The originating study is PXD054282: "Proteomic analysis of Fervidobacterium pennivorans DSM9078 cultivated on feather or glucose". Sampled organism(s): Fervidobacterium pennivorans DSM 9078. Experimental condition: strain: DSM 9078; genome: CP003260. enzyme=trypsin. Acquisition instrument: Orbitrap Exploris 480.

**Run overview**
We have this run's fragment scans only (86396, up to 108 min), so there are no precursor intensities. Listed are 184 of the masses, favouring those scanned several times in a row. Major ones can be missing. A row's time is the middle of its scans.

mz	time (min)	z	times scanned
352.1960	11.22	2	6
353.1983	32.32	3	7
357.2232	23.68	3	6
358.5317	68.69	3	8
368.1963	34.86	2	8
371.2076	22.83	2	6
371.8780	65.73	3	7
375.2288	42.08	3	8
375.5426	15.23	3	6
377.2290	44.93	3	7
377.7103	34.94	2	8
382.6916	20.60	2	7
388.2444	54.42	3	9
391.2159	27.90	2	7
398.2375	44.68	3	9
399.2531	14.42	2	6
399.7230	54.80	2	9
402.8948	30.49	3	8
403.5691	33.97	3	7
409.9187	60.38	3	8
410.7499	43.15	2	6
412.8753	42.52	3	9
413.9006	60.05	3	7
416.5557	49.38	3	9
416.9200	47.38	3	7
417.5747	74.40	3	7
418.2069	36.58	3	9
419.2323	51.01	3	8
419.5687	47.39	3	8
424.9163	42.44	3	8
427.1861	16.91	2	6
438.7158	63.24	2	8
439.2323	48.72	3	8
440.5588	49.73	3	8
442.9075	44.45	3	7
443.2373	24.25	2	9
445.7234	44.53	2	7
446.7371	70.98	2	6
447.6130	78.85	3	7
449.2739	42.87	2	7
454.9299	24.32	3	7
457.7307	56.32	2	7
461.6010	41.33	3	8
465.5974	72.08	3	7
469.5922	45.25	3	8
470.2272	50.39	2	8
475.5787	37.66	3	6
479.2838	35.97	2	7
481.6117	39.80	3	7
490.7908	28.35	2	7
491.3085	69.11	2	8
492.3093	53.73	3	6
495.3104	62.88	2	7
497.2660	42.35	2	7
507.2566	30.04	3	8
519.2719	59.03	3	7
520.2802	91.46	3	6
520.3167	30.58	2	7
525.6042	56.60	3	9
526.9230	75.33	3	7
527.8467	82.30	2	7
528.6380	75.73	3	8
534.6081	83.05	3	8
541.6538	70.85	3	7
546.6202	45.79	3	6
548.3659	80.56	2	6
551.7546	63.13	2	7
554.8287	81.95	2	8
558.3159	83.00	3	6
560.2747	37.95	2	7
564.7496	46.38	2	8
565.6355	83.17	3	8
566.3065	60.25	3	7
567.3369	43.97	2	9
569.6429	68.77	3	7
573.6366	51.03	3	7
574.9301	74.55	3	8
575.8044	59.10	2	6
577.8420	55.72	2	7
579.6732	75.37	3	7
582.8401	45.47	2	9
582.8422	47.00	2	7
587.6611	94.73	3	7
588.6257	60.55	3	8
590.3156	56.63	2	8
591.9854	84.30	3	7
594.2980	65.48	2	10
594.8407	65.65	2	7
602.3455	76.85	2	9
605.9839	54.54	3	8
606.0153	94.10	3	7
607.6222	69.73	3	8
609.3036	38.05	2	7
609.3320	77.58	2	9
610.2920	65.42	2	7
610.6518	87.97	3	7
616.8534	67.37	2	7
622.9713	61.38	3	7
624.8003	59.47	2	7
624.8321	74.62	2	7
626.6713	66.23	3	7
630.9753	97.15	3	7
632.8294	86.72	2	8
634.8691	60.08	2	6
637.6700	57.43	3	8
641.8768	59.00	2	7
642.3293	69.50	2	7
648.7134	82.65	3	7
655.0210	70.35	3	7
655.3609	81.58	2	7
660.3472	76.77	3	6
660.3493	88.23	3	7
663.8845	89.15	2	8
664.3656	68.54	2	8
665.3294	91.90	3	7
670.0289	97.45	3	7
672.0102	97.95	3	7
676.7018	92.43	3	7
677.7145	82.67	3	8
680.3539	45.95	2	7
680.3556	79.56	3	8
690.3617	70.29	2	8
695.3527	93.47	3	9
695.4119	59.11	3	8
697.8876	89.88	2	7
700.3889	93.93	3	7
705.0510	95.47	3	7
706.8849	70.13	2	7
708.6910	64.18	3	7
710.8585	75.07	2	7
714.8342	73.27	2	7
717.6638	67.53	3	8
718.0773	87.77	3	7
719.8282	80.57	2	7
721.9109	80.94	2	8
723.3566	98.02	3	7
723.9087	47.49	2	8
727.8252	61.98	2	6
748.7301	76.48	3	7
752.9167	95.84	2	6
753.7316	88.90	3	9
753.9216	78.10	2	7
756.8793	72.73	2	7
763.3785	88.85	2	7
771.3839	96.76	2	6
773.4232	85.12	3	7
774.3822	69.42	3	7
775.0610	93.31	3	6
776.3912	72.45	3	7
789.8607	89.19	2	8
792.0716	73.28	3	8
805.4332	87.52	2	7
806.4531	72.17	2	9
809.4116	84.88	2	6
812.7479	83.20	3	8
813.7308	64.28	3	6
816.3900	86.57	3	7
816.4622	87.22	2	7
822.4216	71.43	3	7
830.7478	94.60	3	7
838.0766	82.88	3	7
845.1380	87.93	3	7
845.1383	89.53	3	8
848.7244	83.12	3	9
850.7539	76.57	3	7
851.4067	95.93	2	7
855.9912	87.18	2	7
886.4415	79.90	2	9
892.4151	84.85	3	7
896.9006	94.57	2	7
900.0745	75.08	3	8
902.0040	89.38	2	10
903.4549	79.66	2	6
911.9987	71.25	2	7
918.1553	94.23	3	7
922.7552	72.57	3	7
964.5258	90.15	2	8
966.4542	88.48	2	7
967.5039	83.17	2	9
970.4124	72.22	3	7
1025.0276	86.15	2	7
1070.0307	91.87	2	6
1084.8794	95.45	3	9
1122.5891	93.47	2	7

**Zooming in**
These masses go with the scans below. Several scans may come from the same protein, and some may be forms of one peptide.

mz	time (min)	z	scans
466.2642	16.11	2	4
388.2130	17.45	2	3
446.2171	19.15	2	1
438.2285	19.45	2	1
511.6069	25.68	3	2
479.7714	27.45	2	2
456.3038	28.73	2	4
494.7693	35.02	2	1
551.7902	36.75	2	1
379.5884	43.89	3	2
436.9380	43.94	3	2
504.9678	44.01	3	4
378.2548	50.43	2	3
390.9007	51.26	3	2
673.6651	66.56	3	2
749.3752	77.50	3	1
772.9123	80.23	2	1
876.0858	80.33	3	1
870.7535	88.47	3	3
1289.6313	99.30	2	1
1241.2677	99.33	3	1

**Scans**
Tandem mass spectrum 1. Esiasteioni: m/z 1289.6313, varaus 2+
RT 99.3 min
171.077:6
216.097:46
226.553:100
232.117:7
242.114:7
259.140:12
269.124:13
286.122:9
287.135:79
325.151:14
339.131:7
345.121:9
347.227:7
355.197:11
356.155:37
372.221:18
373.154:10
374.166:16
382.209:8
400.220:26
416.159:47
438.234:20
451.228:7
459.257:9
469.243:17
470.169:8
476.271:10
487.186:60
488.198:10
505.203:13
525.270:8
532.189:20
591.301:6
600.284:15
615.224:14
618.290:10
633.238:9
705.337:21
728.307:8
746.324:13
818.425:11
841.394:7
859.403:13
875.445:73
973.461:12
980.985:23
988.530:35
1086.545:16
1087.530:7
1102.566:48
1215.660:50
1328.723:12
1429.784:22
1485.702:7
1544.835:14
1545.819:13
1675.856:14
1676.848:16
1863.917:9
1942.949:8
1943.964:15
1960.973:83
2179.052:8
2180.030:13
Peak annotations: 347.227: y3; 476.271: y4; 591.301: y5; 705.337: y6; 818.425: y7; 875.445: y8; 988.530: y9; 1102.566: y10; 1215.660: y11; 1328.723: y12; 1429.784: y13; 1544.835: y14; 1675.856: y15; 1863.917: y17; 1960.973: y18; 980.985: y18 2+; 2179.052: y20; 216.097: b3; 287.135: b4; 400.220: b5; 618.290: b7; 1942.949: y18-H2O; 1943.964: y18-NH3; 269.124: b4-H2O; 382.209: b5-H2O; 469.243: b6-H2O; 600.284: b7-H2O; 259.140: a4; 372.221: a5; 286.122: int MPG; 373.154: int SMPG; 532.189: int PGMMD; 633.238: int PGMMDT; 1676.848: y15 isotope
Sequence: SGAAISMPGMMDTILNLGLNDETVK
ID confidence: secure

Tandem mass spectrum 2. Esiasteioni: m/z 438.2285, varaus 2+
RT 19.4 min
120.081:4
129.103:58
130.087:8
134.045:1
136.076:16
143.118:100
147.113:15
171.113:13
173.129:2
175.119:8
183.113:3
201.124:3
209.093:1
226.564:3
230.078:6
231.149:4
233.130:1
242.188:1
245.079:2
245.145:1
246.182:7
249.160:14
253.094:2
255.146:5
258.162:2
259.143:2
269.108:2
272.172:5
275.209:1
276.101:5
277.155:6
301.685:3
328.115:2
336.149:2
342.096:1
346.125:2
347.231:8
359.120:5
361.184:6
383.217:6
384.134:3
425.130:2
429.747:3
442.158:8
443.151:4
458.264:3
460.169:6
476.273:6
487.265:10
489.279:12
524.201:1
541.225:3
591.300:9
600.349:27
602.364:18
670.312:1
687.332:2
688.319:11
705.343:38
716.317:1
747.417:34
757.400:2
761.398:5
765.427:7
Compared with scan 1, this peptide measures about 1702.81 Da lighter. The peaks in common include scan 1's y3, y4, y5 and y6.
Peak annotations: 147.113: y1; 246.182: y2; 347.231: y3; 476.273: y4; 591.300: y5; 705.343: y6; 171.113: b2; 129.103: y1-H2O; 130.087: y1-NH3; 458.264: y4-H2O; 687.332: y6-H2O; 688.319: y6-NH3; 143.118: a2; 328.115: int DET-H2O; 346.125: int DET; 359.120: int NDE; 460.169: int NDET
Sequence: GLNDETVK
ID confidence: secure

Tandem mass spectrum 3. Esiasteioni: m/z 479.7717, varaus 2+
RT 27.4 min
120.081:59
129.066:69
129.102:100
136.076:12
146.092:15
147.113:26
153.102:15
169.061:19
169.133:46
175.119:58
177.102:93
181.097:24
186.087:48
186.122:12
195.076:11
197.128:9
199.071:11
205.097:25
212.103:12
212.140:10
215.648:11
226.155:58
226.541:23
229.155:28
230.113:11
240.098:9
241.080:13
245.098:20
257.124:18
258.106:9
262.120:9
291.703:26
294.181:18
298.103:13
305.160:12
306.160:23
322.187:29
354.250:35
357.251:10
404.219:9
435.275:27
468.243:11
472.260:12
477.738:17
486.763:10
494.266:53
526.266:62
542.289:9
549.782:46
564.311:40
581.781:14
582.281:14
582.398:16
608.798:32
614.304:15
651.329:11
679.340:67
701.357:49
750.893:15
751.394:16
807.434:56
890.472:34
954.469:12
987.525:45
Peak annotations: 229.155: y2; 357.251: y3; 582.398: y5; 291.703: y5 2+; 205.097: b2; 262.120: b3; 177.102: a2; 120.081: imm. F
Sequence: GFGDPKKPL
ID confidence: uncertain

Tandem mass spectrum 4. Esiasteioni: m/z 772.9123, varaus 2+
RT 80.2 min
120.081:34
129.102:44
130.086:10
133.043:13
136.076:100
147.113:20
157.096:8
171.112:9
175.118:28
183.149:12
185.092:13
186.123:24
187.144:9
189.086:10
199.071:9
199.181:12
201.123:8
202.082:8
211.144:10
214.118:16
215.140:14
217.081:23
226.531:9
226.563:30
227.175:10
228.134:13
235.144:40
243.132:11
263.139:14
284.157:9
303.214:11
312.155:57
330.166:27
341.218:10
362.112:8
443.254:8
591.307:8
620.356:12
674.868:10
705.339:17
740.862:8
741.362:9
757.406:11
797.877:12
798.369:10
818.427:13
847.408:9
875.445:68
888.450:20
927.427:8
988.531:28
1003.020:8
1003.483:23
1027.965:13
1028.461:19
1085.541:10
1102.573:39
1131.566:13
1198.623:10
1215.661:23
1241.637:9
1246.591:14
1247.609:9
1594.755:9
Relative to scan 1, the neutral mass is about 1033.44 Da lighter. Recurring here: scan 1's y6, y7, y8, y9, y10 and y11.
Peak annotations: 147.113: y1; 705.339: y6; 818.427: y7; 875.445: y8; 988.531: y9; 1102.573: y10; 1215.661: y11; 217.081: b2; 330.166: b3; 443.254: b4; 129.102: y1-H2O; 130.086: y1-NH3; 1085.541: y10-NH3; 1198.623: y11-NH3; 199.071: b2-H2O; 312.155: b3-H2O; 189.086: a2; 341.218: int ILN
Sequence: DTILNLGLNDETVK
ID confidence: secure

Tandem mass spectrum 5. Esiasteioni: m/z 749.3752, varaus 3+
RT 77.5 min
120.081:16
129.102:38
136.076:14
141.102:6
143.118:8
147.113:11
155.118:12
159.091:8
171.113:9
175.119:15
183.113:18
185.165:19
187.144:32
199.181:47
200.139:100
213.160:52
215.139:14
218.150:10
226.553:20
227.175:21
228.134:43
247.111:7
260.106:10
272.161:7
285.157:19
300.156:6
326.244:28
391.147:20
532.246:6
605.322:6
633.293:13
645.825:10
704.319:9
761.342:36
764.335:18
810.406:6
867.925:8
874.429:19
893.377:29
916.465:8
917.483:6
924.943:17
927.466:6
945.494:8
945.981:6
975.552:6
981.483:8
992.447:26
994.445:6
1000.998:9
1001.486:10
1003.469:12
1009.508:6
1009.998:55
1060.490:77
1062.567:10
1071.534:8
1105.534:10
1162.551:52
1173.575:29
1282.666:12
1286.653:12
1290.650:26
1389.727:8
Peak annotations: 175.119: y1; 532.246: y4; 633.293: y5; 764.335: y6; 893.377: y7; 992.447: y8; 1105.534: y9; 1162.551: y10; 1290.650: y11; 645.825: y11 2+; 1389.727: y12; 810.406: y14 2+; 867.925: y15 2+; 924.943: y16 2+; 981.483: y17 2+; 1009.998: y18 2+; 228.134: b2; 285.157: b3; 1000.998: y18-H2O 2+; 1001.486: y18-NH3 2+; 200.139: a2; 143.118: int LG-CO; 171.113: int LG; 185.165: int LV-CO; 213.160: int LV
Sequence: NLGLNDETVKGLVEMTNNER
ID confidence: secure

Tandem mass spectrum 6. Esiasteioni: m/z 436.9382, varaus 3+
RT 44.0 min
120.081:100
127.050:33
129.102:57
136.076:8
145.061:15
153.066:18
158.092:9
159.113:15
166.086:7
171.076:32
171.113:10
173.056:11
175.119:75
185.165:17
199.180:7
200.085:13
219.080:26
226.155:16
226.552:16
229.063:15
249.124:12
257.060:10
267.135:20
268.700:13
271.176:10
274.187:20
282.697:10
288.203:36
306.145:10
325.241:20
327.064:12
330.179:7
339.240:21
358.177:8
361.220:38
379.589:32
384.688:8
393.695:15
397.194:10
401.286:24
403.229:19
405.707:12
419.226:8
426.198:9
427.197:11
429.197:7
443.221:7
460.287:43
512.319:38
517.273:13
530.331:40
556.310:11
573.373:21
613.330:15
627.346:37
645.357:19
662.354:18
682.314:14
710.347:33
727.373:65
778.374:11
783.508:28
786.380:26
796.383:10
Peak annotations: 175.119: y1; 274.187: y2; 361.220: y3; 460.287: y4; 573.373: y5; 783.508: y7; 379.589: y10 3+; 173.056: b2; 158.092: y1-NH3; 145.061: a2
Sequence: GDPKKPLLVSVR
ID confidence: secure

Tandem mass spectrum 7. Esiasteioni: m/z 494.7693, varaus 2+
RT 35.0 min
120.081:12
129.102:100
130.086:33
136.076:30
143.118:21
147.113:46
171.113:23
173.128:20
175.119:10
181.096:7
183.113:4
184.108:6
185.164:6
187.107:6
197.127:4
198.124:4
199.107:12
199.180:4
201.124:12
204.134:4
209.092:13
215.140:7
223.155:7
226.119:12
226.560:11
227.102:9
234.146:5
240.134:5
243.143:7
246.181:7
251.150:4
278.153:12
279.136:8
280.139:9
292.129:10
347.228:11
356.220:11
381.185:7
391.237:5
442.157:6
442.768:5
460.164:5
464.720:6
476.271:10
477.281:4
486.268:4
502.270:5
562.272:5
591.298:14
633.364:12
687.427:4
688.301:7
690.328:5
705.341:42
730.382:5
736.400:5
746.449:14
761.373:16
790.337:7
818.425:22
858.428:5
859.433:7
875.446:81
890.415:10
Compared with scan 2, this peptide measures about 113.08 Da heavier. The peaks in common include scan 2's y1, y2, y3, y4, y5 and y6.
Peak annotations: 147.113: y1; 246.181: y2; 347.228: y3; 476.271: y4; 591.298: y5; 705.341: y6; 818.425: y7; 875.446: y8; 171.113: b2; 129.102: y1-H2O; 130.086: y1-NH3; 858.428: y8-NH3; 143.118: a2; 460.164: int NDET
Sequence: LGLNDETVK
ID confidence: secure

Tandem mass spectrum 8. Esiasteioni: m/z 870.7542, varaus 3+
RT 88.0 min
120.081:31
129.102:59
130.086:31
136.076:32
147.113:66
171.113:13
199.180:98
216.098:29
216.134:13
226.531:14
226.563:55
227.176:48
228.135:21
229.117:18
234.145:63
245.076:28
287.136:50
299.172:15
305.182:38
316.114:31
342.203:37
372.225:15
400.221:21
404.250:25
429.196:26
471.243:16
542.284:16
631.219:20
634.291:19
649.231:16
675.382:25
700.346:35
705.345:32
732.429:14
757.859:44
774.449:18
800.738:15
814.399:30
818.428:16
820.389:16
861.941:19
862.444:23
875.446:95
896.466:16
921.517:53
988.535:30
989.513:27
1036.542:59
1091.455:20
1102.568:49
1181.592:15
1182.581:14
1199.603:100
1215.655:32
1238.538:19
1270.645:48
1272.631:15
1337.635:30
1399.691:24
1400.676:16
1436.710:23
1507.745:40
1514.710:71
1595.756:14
Peak annotations: 147.113: y1; 705.345: y6; 818.428: y7; 875.446: y8; 988.535: y9; 1102.568: y10; 1215.655: y11; 216.098: b3; 287.136: b4; 400.221: b5; 634.291: b7; 129.102: y1-H2O; 130.086: y1-NH3; 372.225: a5; 649.231: int PGMM[+15.9949]DT
Sequence: SGAAISM[+15.9949]PGMM[+15.9949]DTILNLGLNDETVK
ID confidence: uncertain
Close rivals: SGAAISM[+15.9949]PGM[+15.9949]MDTILNLGLNDETVK, uncertain
The fragments leave the site open.

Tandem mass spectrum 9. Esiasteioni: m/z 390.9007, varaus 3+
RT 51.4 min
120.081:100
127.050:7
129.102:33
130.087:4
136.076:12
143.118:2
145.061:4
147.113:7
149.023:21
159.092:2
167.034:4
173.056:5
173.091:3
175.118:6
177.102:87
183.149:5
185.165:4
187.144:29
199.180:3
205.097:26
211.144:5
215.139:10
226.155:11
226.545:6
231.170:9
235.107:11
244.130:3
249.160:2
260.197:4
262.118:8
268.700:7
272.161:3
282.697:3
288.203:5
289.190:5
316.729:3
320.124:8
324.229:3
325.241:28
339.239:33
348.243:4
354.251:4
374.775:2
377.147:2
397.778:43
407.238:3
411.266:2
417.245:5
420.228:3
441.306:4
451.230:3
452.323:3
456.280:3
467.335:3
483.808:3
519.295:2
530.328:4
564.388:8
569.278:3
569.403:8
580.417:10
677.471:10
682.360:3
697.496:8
Peak annotations: 231.170: y2; 441.306: y4; 569.403: y5; 697.496: y6; 397.778: y7 2+; 205.097: b2; 262.118: b3; 377.147: b4; 177.102: a2; 145.061: int GD-CO; 173.056: int GD; 183.149: int PL-CO; 211.144: int PL; 226.155: int PK; 320.124: int FGD; 324.229: int PLL; 339.239: int KPL; 354.251: int PKK; 452.323: int KPLL; 467.335: int KKPL; 564.388: int PKKPL; 677.471: int PKKPLL; 120.081: imm. F
Sequence: GFGDPKKPLLV
ID confidence: secure

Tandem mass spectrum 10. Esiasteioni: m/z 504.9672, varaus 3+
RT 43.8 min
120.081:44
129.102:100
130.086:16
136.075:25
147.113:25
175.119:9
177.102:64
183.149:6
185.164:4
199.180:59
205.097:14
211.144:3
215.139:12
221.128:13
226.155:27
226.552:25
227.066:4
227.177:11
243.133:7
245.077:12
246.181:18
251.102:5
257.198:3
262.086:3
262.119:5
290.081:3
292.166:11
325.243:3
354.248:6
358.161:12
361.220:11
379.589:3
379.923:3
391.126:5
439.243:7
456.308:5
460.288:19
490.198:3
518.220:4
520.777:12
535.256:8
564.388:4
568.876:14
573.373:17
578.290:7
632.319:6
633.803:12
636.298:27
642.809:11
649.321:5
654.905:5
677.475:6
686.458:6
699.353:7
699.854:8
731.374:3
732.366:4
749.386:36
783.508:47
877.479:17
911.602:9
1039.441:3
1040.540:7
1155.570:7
Compared with scan 6, this peptide measures about 204.09 Da heavier. Recurring here: that scan's y1, y3, y4, y5 and y7.
Peak annotations: 175.119: y1; 361.220: y3; 460.288: y4; 573.373: y5; 686.458: y6; 783.508: y7; 911.602: y8; 456.308: y8 2+; 568.876: y10 2+; 654.905: y12 2+; 205.097: b2; 262.119: b3; 177.102: a2; 354.248: int PKK; 564.388: int PKKPL; 677.475: int PKKPLL; 120.081: imm. F
Sequence: GFGDPKKPLLVSVR
ID confidence: secure
Probable co-eluting peptide: IIEDYKITC[+57.0215]EVK, 3+, precursor 504.27. Ions: 147.113: y1; 227.177: b2; 246.181: y2; 535.256: y4; 749.386: y6; 877.479: y7; 1040.540: y8; 1155.570: y9

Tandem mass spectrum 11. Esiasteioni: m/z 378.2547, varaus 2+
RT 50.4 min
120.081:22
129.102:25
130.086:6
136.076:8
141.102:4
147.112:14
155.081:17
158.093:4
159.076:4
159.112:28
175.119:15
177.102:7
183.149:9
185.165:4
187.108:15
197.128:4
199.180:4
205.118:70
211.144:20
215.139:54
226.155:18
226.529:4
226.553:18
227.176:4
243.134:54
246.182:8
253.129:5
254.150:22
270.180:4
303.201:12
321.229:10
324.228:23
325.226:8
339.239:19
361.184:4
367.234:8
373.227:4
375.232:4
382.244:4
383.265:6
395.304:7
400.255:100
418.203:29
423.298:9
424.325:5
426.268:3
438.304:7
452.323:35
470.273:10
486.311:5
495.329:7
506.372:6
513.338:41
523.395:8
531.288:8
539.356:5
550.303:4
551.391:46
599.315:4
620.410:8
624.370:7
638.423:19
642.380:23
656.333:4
Peak annotations: 205.118: y2; 226.155: b2; 339.239: b3; 452.323: b4; 551.391: b5; 638.423: b6; 187.108: y2-H2O; 321.229: b3-H2O; 620.410: b6-H2O; 424.325: a4; 523.395: a5; 324.228: int PLL; 423.298: int PLLV
Sequence: KPLLVSV
ID confidence: probable

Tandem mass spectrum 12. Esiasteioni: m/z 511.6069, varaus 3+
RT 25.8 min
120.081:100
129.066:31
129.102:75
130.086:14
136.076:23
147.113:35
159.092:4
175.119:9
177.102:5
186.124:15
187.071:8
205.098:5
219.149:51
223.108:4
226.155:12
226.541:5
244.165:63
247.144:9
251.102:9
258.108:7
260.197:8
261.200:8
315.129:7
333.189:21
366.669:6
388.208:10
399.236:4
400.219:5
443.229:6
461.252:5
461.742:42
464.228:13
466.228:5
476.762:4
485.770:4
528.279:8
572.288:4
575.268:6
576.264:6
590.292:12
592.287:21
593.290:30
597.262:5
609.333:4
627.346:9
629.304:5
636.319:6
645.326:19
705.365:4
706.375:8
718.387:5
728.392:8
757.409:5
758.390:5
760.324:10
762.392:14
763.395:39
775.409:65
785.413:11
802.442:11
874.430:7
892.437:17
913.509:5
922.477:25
Peak annotations: 147.113: y1; 244.165: y2; 399.236: b3; 528.279: b4; 627.346: b5; 728.392: b6; 785.413: b7; 913.509: b8; 485.770: b9 2+; 645.326: b12 2+; 129.102: y1-H2O; 130.086: y1-NH3; 226.155: y2-H2O; 609.333: b5-H2O; 476.762: b9-H2O 2+; 636.319: b12-H2O 2+; 333.189: int KGF; 120.081: imm. F
Sequence: RLEEVTGKGFGDPK
ID confidence: secure

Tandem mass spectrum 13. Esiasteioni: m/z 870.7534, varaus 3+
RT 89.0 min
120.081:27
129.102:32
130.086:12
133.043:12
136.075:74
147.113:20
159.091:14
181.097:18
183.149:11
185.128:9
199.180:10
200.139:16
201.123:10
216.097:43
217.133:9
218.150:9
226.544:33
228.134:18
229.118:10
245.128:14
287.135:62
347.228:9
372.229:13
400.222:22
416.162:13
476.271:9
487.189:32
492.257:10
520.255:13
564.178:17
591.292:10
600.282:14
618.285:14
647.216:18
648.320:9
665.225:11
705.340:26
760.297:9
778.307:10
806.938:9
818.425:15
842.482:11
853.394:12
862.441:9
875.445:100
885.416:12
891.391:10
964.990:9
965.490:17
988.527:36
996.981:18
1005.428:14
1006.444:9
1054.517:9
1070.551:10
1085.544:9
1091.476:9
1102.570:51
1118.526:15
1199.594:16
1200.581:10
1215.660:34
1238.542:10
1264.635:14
Against scan 1, this peptide measures about 31.99 Da heavier. Recurring here: scan 1's y4, y5, y6, y7, y8, y9, y10 and y11. Shifted by that mass, divided by the ion's charge: that scan's y18 2+ to 996.981.
Peak annotations: 147.113: y1; 347.228: y3; 476.271: y4; 591.292: y5; 705.340: y6; 818.425: y7; 875.445: y8; 988.527: y9; 1102.570: y10; 1215.660: y11; 996.981: y18 2+; 216.097: b3; 287.135: b4; 400.222: b5; 618.285: b7; 129.102: y1-H2O; 130.086: y1-NH3; 1085.544: y10-NH3; 600.282: b7-H2O; 185.128: int AI; 200.139: int LN-CO; 201.123: int IS; 228.134: int LN; 564.178: int PGM[+15.9949]M[+15.9949]D; 665.225: int PGM[+15.9949]M[+15.9949]DT
Sequence: SGAAISMPGM[+15.9949]M[+15.9949]DTILNLGLNDETVK
ID confidence: secure

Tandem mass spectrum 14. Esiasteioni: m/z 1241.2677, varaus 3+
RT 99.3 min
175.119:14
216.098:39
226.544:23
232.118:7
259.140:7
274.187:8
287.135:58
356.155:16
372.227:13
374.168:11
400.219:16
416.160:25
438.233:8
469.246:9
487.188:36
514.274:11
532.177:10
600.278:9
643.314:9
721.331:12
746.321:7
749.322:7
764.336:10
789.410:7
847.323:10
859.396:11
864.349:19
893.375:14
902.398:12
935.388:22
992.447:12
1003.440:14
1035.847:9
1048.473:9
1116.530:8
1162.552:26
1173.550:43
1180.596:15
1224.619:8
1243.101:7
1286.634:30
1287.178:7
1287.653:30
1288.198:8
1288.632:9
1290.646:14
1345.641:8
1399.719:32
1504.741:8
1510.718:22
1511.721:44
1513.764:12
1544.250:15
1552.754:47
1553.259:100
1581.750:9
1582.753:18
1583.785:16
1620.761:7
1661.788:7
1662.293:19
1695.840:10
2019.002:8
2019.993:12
Relative to scan 1, the neutral mass is about 1143.53 Da heavier. Recurring here: that scan's b3, b4 and b5. Moved by the same mass, divided by the ion's charge: scan 1's y18 2+ to 1552.754 (y28 2+ here).
Peak annotations: 175.119: y1; 764.336: y6; 893.375: y7; 992.447: y8; 1162.552: y10; 1290.646: y11; 1552.754: y28 2+; 1661.788: y30 2+; 216.098: b3; 287.135: b4; 400.219: b5; 746.321: y6-H2O; 1544.250: y28-NH3 2+; 600.278: b7-H2O; 259.140: a4; 372.227: a5; 1553.259: y28 2+ isotope; 1662.293: y30 2+ isotope
Sequence: SGAAISMPGMMDTILNLGLNDETVKGLVEMTNNER
ID confidence: probable

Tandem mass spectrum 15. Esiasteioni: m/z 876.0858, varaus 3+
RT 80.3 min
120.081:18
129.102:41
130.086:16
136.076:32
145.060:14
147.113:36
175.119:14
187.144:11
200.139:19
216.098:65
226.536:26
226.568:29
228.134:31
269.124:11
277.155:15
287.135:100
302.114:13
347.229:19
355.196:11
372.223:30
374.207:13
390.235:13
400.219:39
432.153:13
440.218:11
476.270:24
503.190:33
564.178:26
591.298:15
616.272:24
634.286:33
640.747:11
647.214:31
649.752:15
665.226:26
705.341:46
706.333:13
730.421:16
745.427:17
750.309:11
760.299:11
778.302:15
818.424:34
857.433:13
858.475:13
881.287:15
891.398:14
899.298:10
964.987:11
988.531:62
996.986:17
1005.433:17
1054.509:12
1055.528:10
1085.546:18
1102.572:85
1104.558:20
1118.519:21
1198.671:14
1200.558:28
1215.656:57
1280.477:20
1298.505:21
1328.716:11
Peak annotations: 147.113: y1; 347.229: y3; 476.270: y4; 591.298: y5; 705.341: y6; 818.424: y7; 988.531: y9; 1102.572: y10; 1215.656: y11; 996.986: y18 2+; 145.060: b2; 216.098: b3; 287.135: b4; 400.219: b5; 634.286: b7; 1298.505: b13; 129.102: y1-H2O; 130.086: y1-NH3; 857.433: y8-H2O; 1085.546: y10-NH3; 269.124: b4-H2O; 616.272: b7-H2O; 372.223: a5; 200.139: int LN-CO; 228.134: int LN; 302.114: int M[+15.9949]PG; 564.178: int PGMM[+31.9898]D; 665.226: int PGMM[+31.9898]DT
Sequence: SGAAISM[+15.9949]PGMM[+31.9898]DTILNLGLNDETVK
ID confidence: uncertain
Close rivals: SGAAISM[+15.9949]PGM[+31.9898]MDTILNLGLNDETVK, uncertain
The fragments leave the site open.

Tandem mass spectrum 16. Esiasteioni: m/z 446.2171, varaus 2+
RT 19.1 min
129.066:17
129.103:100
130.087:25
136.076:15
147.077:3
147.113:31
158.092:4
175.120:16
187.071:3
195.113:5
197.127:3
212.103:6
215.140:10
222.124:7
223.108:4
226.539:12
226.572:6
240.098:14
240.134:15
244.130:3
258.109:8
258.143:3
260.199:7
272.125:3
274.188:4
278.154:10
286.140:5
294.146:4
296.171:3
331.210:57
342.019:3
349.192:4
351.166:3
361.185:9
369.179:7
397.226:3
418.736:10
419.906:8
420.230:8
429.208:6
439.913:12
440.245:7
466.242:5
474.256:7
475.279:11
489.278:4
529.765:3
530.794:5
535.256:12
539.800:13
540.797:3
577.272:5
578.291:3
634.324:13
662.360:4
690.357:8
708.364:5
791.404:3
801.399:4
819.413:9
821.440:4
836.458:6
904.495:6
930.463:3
Peak annotations: 147.113: y1; 278.154: y2; 349.192: y3; 420.230: y4; 535.256: y5; 634.324: y6; 258.109: b2; 129.103: y1-H2O; 130.087: y1-NH3; 240.098: b2-H2O; 286.140: int VDA
Sequence: EQVDAAMK
ID confidence: secure

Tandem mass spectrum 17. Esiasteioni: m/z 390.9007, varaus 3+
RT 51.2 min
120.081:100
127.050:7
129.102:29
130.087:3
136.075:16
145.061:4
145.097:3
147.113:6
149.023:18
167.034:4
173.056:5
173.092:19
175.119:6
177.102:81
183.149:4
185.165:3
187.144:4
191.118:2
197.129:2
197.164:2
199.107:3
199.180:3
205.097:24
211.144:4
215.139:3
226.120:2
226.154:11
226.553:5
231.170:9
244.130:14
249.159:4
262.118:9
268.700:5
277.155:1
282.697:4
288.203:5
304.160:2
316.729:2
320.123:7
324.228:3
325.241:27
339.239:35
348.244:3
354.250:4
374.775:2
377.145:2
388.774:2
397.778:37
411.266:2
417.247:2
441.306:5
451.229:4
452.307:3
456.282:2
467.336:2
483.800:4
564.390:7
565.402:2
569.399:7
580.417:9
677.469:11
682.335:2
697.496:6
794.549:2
The same precursor as scan 9 and at about the same time. Recurring here: scan 9's b2, b3, b4, y2, y4, y5, y6 and y7 2+.
Peak annotations: 231.170: y2; 441.306: y4; 569.399: y5; 697.496: y6; 794.549: y7; 397.778: y7 2+; 483.800: y9 2+; 205.097: b2; 262.118: b3; 377.145: b4; 177.102: a2; 145.061: int GD-CO; 173.056: int GD; 183.149: int PL-CO; 211.144: int PL; 226.154: int PK; 320.123: int FGD; 324.228: int PLL; 339.239: int KPL; 354.250: int PKK; 467.336: int KKPL; 564.390: int PKKPL; 677.469: int PKKPLL; 120.081: imm. F
Sequence: GFGDPKKPLLV
ID confidence: secure

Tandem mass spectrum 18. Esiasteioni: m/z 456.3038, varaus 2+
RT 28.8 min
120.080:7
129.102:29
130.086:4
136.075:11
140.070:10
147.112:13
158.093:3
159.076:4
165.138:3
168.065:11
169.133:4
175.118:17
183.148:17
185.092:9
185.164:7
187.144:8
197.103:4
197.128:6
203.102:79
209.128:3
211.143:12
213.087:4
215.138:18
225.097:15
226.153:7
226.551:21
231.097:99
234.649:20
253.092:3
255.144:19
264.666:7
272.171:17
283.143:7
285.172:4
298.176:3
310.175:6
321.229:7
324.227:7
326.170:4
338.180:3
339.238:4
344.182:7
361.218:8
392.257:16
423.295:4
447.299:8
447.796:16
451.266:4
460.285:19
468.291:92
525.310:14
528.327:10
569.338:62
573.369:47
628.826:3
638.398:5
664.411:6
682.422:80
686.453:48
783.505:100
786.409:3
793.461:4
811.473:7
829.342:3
Relative to scan 11, the neutral mass is about 156.10 Da heavier. Shared peaks include that scan's b2 and b3. Shifted by that mass: scan 11's y2 to 361.218 (y3 here).
Peak annotations: 175.118: y1; 361.218: y3; 460.285: y4; 573.369: y5; 686.453: y6; 783.505: y7; 392.257: y7 2+; 226.153: b2; 339.238: b3; 158.093: y1-NH3; 209.128: b2-NH3; 321.229: b3-H2O; 447.299: prec-H2O 2+; 324.227: int PLL; 423.295: int PLLV
Sequence: KPLLVSVR
ID confidence: secure

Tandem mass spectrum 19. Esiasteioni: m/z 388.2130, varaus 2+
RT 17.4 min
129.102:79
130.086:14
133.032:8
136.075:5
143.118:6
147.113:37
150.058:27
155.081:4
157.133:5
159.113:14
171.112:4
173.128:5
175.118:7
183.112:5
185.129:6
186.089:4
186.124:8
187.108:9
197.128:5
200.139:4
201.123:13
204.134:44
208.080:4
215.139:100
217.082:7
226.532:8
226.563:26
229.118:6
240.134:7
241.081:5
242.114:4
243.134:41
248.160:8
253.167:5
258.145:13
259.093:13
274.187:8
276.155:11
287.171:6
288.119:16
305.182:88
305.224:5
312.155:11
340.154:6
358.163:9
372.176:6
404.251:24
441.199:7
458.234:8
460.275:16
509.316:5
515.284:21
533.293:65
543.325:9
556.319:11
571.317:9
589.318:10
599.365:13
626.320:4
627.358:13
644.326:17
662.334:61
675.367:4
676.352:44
Peak annotations: 147.113: y1; 204.134: y2; 305.182: y3; 404.251: y4; 533.293: y5; 662.334: y6; 243.134: b2; 372.176: b3; 129.102: y1-H2O; 130.086: y1-NH3; 186.124: y2-H2O; 187.108: y2-NH3; 287.171: y3-H2O; 515.284: y5-H2O; 258.145: y5-H2O 2+; 644.326: y6-H2O; 215.139: a2; 173.128: int VT-CO; 183.112: int VT-H2O; 201.123: int VT; 229.118: int EV; 241.081: int EE-H2O; 259.093: int EE; 358.163: int EEV
Sequence: LEEVTGK
ID confidence: probable

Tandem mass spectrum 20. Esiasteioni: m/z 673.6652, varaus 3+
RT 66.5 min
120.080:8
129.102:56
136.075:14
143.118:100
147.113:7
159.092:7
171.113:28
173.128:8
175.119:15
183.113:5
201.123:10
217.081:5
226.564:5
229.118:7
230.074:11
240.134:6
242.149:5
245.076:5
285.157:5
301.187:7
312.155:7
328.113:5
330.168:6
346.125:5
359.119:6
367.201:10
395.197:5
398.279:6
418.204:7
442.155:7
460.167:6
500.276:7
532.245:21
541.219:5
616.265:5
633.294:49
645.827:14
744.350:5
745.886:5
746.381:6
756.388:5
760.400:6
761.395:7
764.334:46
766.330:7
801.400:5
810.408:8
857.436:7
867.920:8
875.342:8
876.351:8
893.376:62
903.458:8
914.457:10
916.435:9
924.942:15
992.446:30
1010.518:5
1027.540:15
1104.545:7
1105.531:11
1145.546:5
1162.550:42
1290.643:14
Compared with scan 5, this peptide measures about 227.13 Da lighter. Shared peaks include scan 5's y8, y9, y10, y11, y11 2+, y14 2+, y15 2+ and y16 2+.
Peak annotations: 175.119: y1; 418.204: y3; 532.245: y4; 633.294: y5; 764.334: y6; 893.376: y7; 992.446: y8; 1105.531: y9; 1162.550: y10; 1290.643: y11; 645.827: y11 2+; 745.886: y13 2+; 810.408: y14 2+; 867.920: y15 2+; 924.942: y16 2+; 171.113: b2; 285.157: b3; 857.436: b8; 914.457: b9; 1027.540: b10; 801.400: b15 2+; 616.265: y5-NH3; 876.351: y7-NH3; 916.435: y16-NH3 2+; 1010.518: b10-NH3; 143.118: a2; 173.128: int TV-CO; 183.113: int TV-H2O; 201.123: int TV; 217.081: int DE-CO; 229.118: int VE; 245.076: int DE; 312.155: int ETV-H2O; 328.113: int DET-H2O; 330.168: int ETV; 346.125: int DET; 359.119: int NDE; 398.279: int VKGL; 460.167: int NDET; 746.381: y13 2+ isotope
Sequence: GLNDETVKGLVEMTNNER
ID confidence: secure

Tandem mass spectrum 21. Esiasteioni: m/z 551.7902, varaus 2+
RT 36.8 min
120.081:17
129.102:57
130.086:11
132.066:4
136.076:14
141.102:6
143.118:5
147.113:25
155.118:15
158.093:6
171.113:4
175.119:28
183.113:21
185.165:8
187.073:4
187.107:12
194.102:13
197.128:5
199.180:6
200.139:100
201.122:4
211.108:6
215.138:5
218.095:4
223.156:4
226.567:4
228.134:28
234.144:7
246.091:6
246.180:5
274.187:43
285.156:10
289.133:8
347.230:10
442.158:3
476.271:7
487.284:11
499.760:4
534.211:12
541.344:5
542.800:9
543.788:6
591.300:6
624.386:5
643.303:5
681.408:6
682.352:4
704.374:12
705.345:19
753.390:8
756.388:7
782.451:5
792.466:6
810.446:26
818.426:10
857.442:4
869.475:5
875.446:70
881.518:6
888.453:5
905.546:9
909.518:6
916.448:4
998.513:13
Compared with scan 7, the neutral mass is about 114.04 Da heavier. Recurring here: that scan's y1, y2, y3, y4, y5, y6, y7 and y8. Moved by the same mass: scan 7's b2 to 285.156 (b3 here).
Peak annotations: 147.113: y1; 246.180: y2; 347.230: y3; 476.271: y4; 591.300: y5; 705.345: y6; 818.426: y7; 875.446: y8; 228.134: b2; 285.156: b3; 129.102: y1-H2O; 130.086: y1-NH3; 857.442: y8-H2O; 211.108: b2-NH3; 200.139: a2
Sequence: NLGLNDETVK
ID confidence: secure

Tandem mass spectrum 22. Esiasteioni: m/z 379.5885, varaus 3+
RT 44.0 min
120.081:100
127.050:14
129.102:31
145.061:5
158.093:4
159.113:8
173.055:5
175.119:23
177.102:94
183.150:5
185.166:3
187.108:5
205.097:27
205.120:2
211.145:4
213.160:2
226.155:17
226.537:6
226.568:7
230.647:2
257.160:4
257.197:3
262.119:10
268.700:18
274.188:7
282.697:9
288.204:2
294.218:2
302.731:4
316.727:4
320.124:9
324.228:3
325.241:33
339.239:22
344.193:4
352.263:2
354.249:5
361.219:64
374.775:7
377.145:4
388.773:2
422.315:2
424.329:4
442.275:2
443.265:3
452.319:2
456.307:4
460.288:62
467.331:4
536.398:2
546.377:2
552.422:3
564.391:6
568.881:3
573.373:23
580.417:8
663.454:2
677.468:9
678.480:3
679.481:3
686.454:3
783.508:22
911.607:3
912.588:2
Compared with scan 6, the neutral mass is about 172.05 Da lighter. The peaks in common include scan 6's y1, y2, y3, y4, y5 and y7.
Peak annotations: 175.119: y1; 274.188: y2; 361.219: y3; 460.288: y4; 230.647: y4 2+; 573.373: y5; 686.454: y6; 783.508: y7; 911.607: y8; 456.307: y8 2+; 226.155: b2; 354.249: b3; 564.391: b5; 282.697: b5 2+; 677.468: b6; 339.239: b6 2+; 388.773: b7 2+; 158.093: y1-NH3; 257.160: y2-NH3; 344.193: y3-NH3; 442.275: y4-H2O; 443.265: y4-NH3; 546.377: b5-H2O; 568.881: prec 2+; 324.228: int PLL; 467.331: int KKPL
Sequence: PKKPLLVSVR
ID confidence: secure

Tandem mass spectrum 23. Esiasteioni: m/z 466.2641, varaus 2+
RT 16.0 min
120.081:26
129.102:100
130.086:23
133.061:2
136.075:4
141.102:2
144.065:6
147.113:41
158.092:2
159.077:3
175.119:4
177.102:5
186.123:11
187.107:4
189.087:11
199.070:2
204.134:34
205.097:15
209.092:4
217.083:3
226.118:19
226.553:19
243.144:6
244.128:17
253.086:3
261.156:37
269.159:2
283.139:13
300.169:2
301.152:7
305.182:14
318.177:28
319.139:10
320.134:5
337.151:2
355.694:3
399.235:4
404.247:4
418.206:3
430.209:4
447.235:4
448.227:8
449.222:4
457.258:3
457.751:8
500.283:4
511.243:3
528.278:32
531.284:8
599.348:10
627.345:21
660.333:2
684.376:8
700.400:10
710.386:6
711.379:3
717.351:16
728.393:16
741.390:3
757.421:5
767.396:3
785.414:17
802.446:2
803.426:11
Against scan 19, this peptide measures about 156.10 Da heavier. Shared peaks include scan 19's y1, y2, y3 and y4. Moved by the same mass: that scan's b2 to 399.235 (b3 here), b3 to 528.278 (b4 here).
Peak annotations: 147.113: y1; 204.134: y2; 305.182: y3; 404.247: y4; 399.235: b3; 528.278: b4; 627.345: b5; 728.393: b6; 785.414: b7; 129.102: y1-H2O; 130.086: y1-NH3; 186.123: y2-H2O; 187.107: y2-NH3; 710.386: b6-H2O; 355.694: b6-H2O 2+; 500.283: a4; 599.348: a5; 700.400: a6; 757.421: a7; 457.258: prec-H2O 2+; 457.751: prec-NH3 2+
Sequence: RLEEVTGK
ID confidence: secure

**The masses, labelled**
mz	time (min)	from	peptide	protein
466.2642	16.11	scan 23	RLEEVTGK	Pyruvate, phosphate dikinase (H9UBV4)
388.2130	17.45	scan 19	LEEVTGK	Pyruvate, phosphate dikinase (H9UBV4)
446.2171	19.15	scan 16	EQVDAAMK	Pyruvate, phosphate dikinase (H9UBV4)
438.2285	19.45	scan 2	GLNDETVK	Pyruvate, phosphate dikinase (H9UBV4)
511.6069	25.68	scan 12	RLEEVTGKGFGDPK	Pyruvate, phosphate dikinase (H9UBV4)
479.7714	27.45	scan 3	GFGDPKKPL (uncertain)	Pyruvate, phosphate dikinase (H9UBV4), if the peptide is right
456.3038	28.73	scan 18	KPLLVSVR	Pyruvate, phosphate dikinase (H9UBV4)
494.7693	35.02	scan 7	LGLNDETVK	Pyruvate, phosphate dikinase (H9UBV4)
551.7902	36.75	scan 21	NLGLNDETVK	Pyruvate, phosphate dikinase (H9UBV4)
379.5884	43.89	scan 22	PKKPLLVSVR	Pyruvate, phosphate dikinase (H9UBV4)
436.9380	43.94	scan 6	GDPKKPLLVSVR	Pyruvate, phosphate dikinase (H9UBV4)
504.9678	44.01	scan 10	GFGDPKKPLLVSVR	Pyruvate, phosphate dikinase (H9UBV4)
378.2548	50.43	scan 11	KPLLVSV	Pyruvate, phosphate dikinase (H9UBV4)
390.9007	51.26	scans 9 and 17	GFGDPKKPLLV	Pyruvate, phosphate dikinase (H9UBV4)
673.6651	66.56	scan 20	GLNDETVKGLVEMTNNER	Pyruvate, phosphate dikinase (H9UBV4)
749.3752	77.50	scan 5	NLGLNDETVKGLVEMTNNER	Pyruvate, phosphate dikinase (H9UBV4)
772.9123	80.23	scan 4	DTILNLGLNDETVK	Pyruvate, phosphate dikinase (H9UBV4)
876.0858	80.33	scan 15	SGAAISM[+15.9949]PGMM[+31.9898]DTILNLGLNDETVK (site uncertain)	Pyruvate, phosphate dikinase (H9UBV4)
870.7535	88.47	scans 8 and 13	SGAAISMPGM[+15.9949]M[+15.9949]DTILNLGLNDETVK	Pyruvate, phosphate dikinase (H9UBV4)
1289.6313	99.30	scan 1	SGAAISMPGMMDTILNLGLNDETVK	Pyruvate, phosphate dikinase (H9UBV4)
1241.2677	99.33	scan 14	SGAAISMPGMMDTILNLGLNDETVKGLVEMTNNER	Pyruvate, phosphate dikinase (H9UBV4)

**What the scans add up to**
- Scans 1, 2, 4, 5, 6, 7, 8, 9, 10, 11, 12, 13, 14, 15, 16, 17, 18, 19, 20, 21, 22 and 23: 18 peptides of Pyruvate, phosphate dikinase (Ferpe_0884, H9UBV4). These scans cover residues 68-132 of its 881 residues. Scan 3 may belong here too.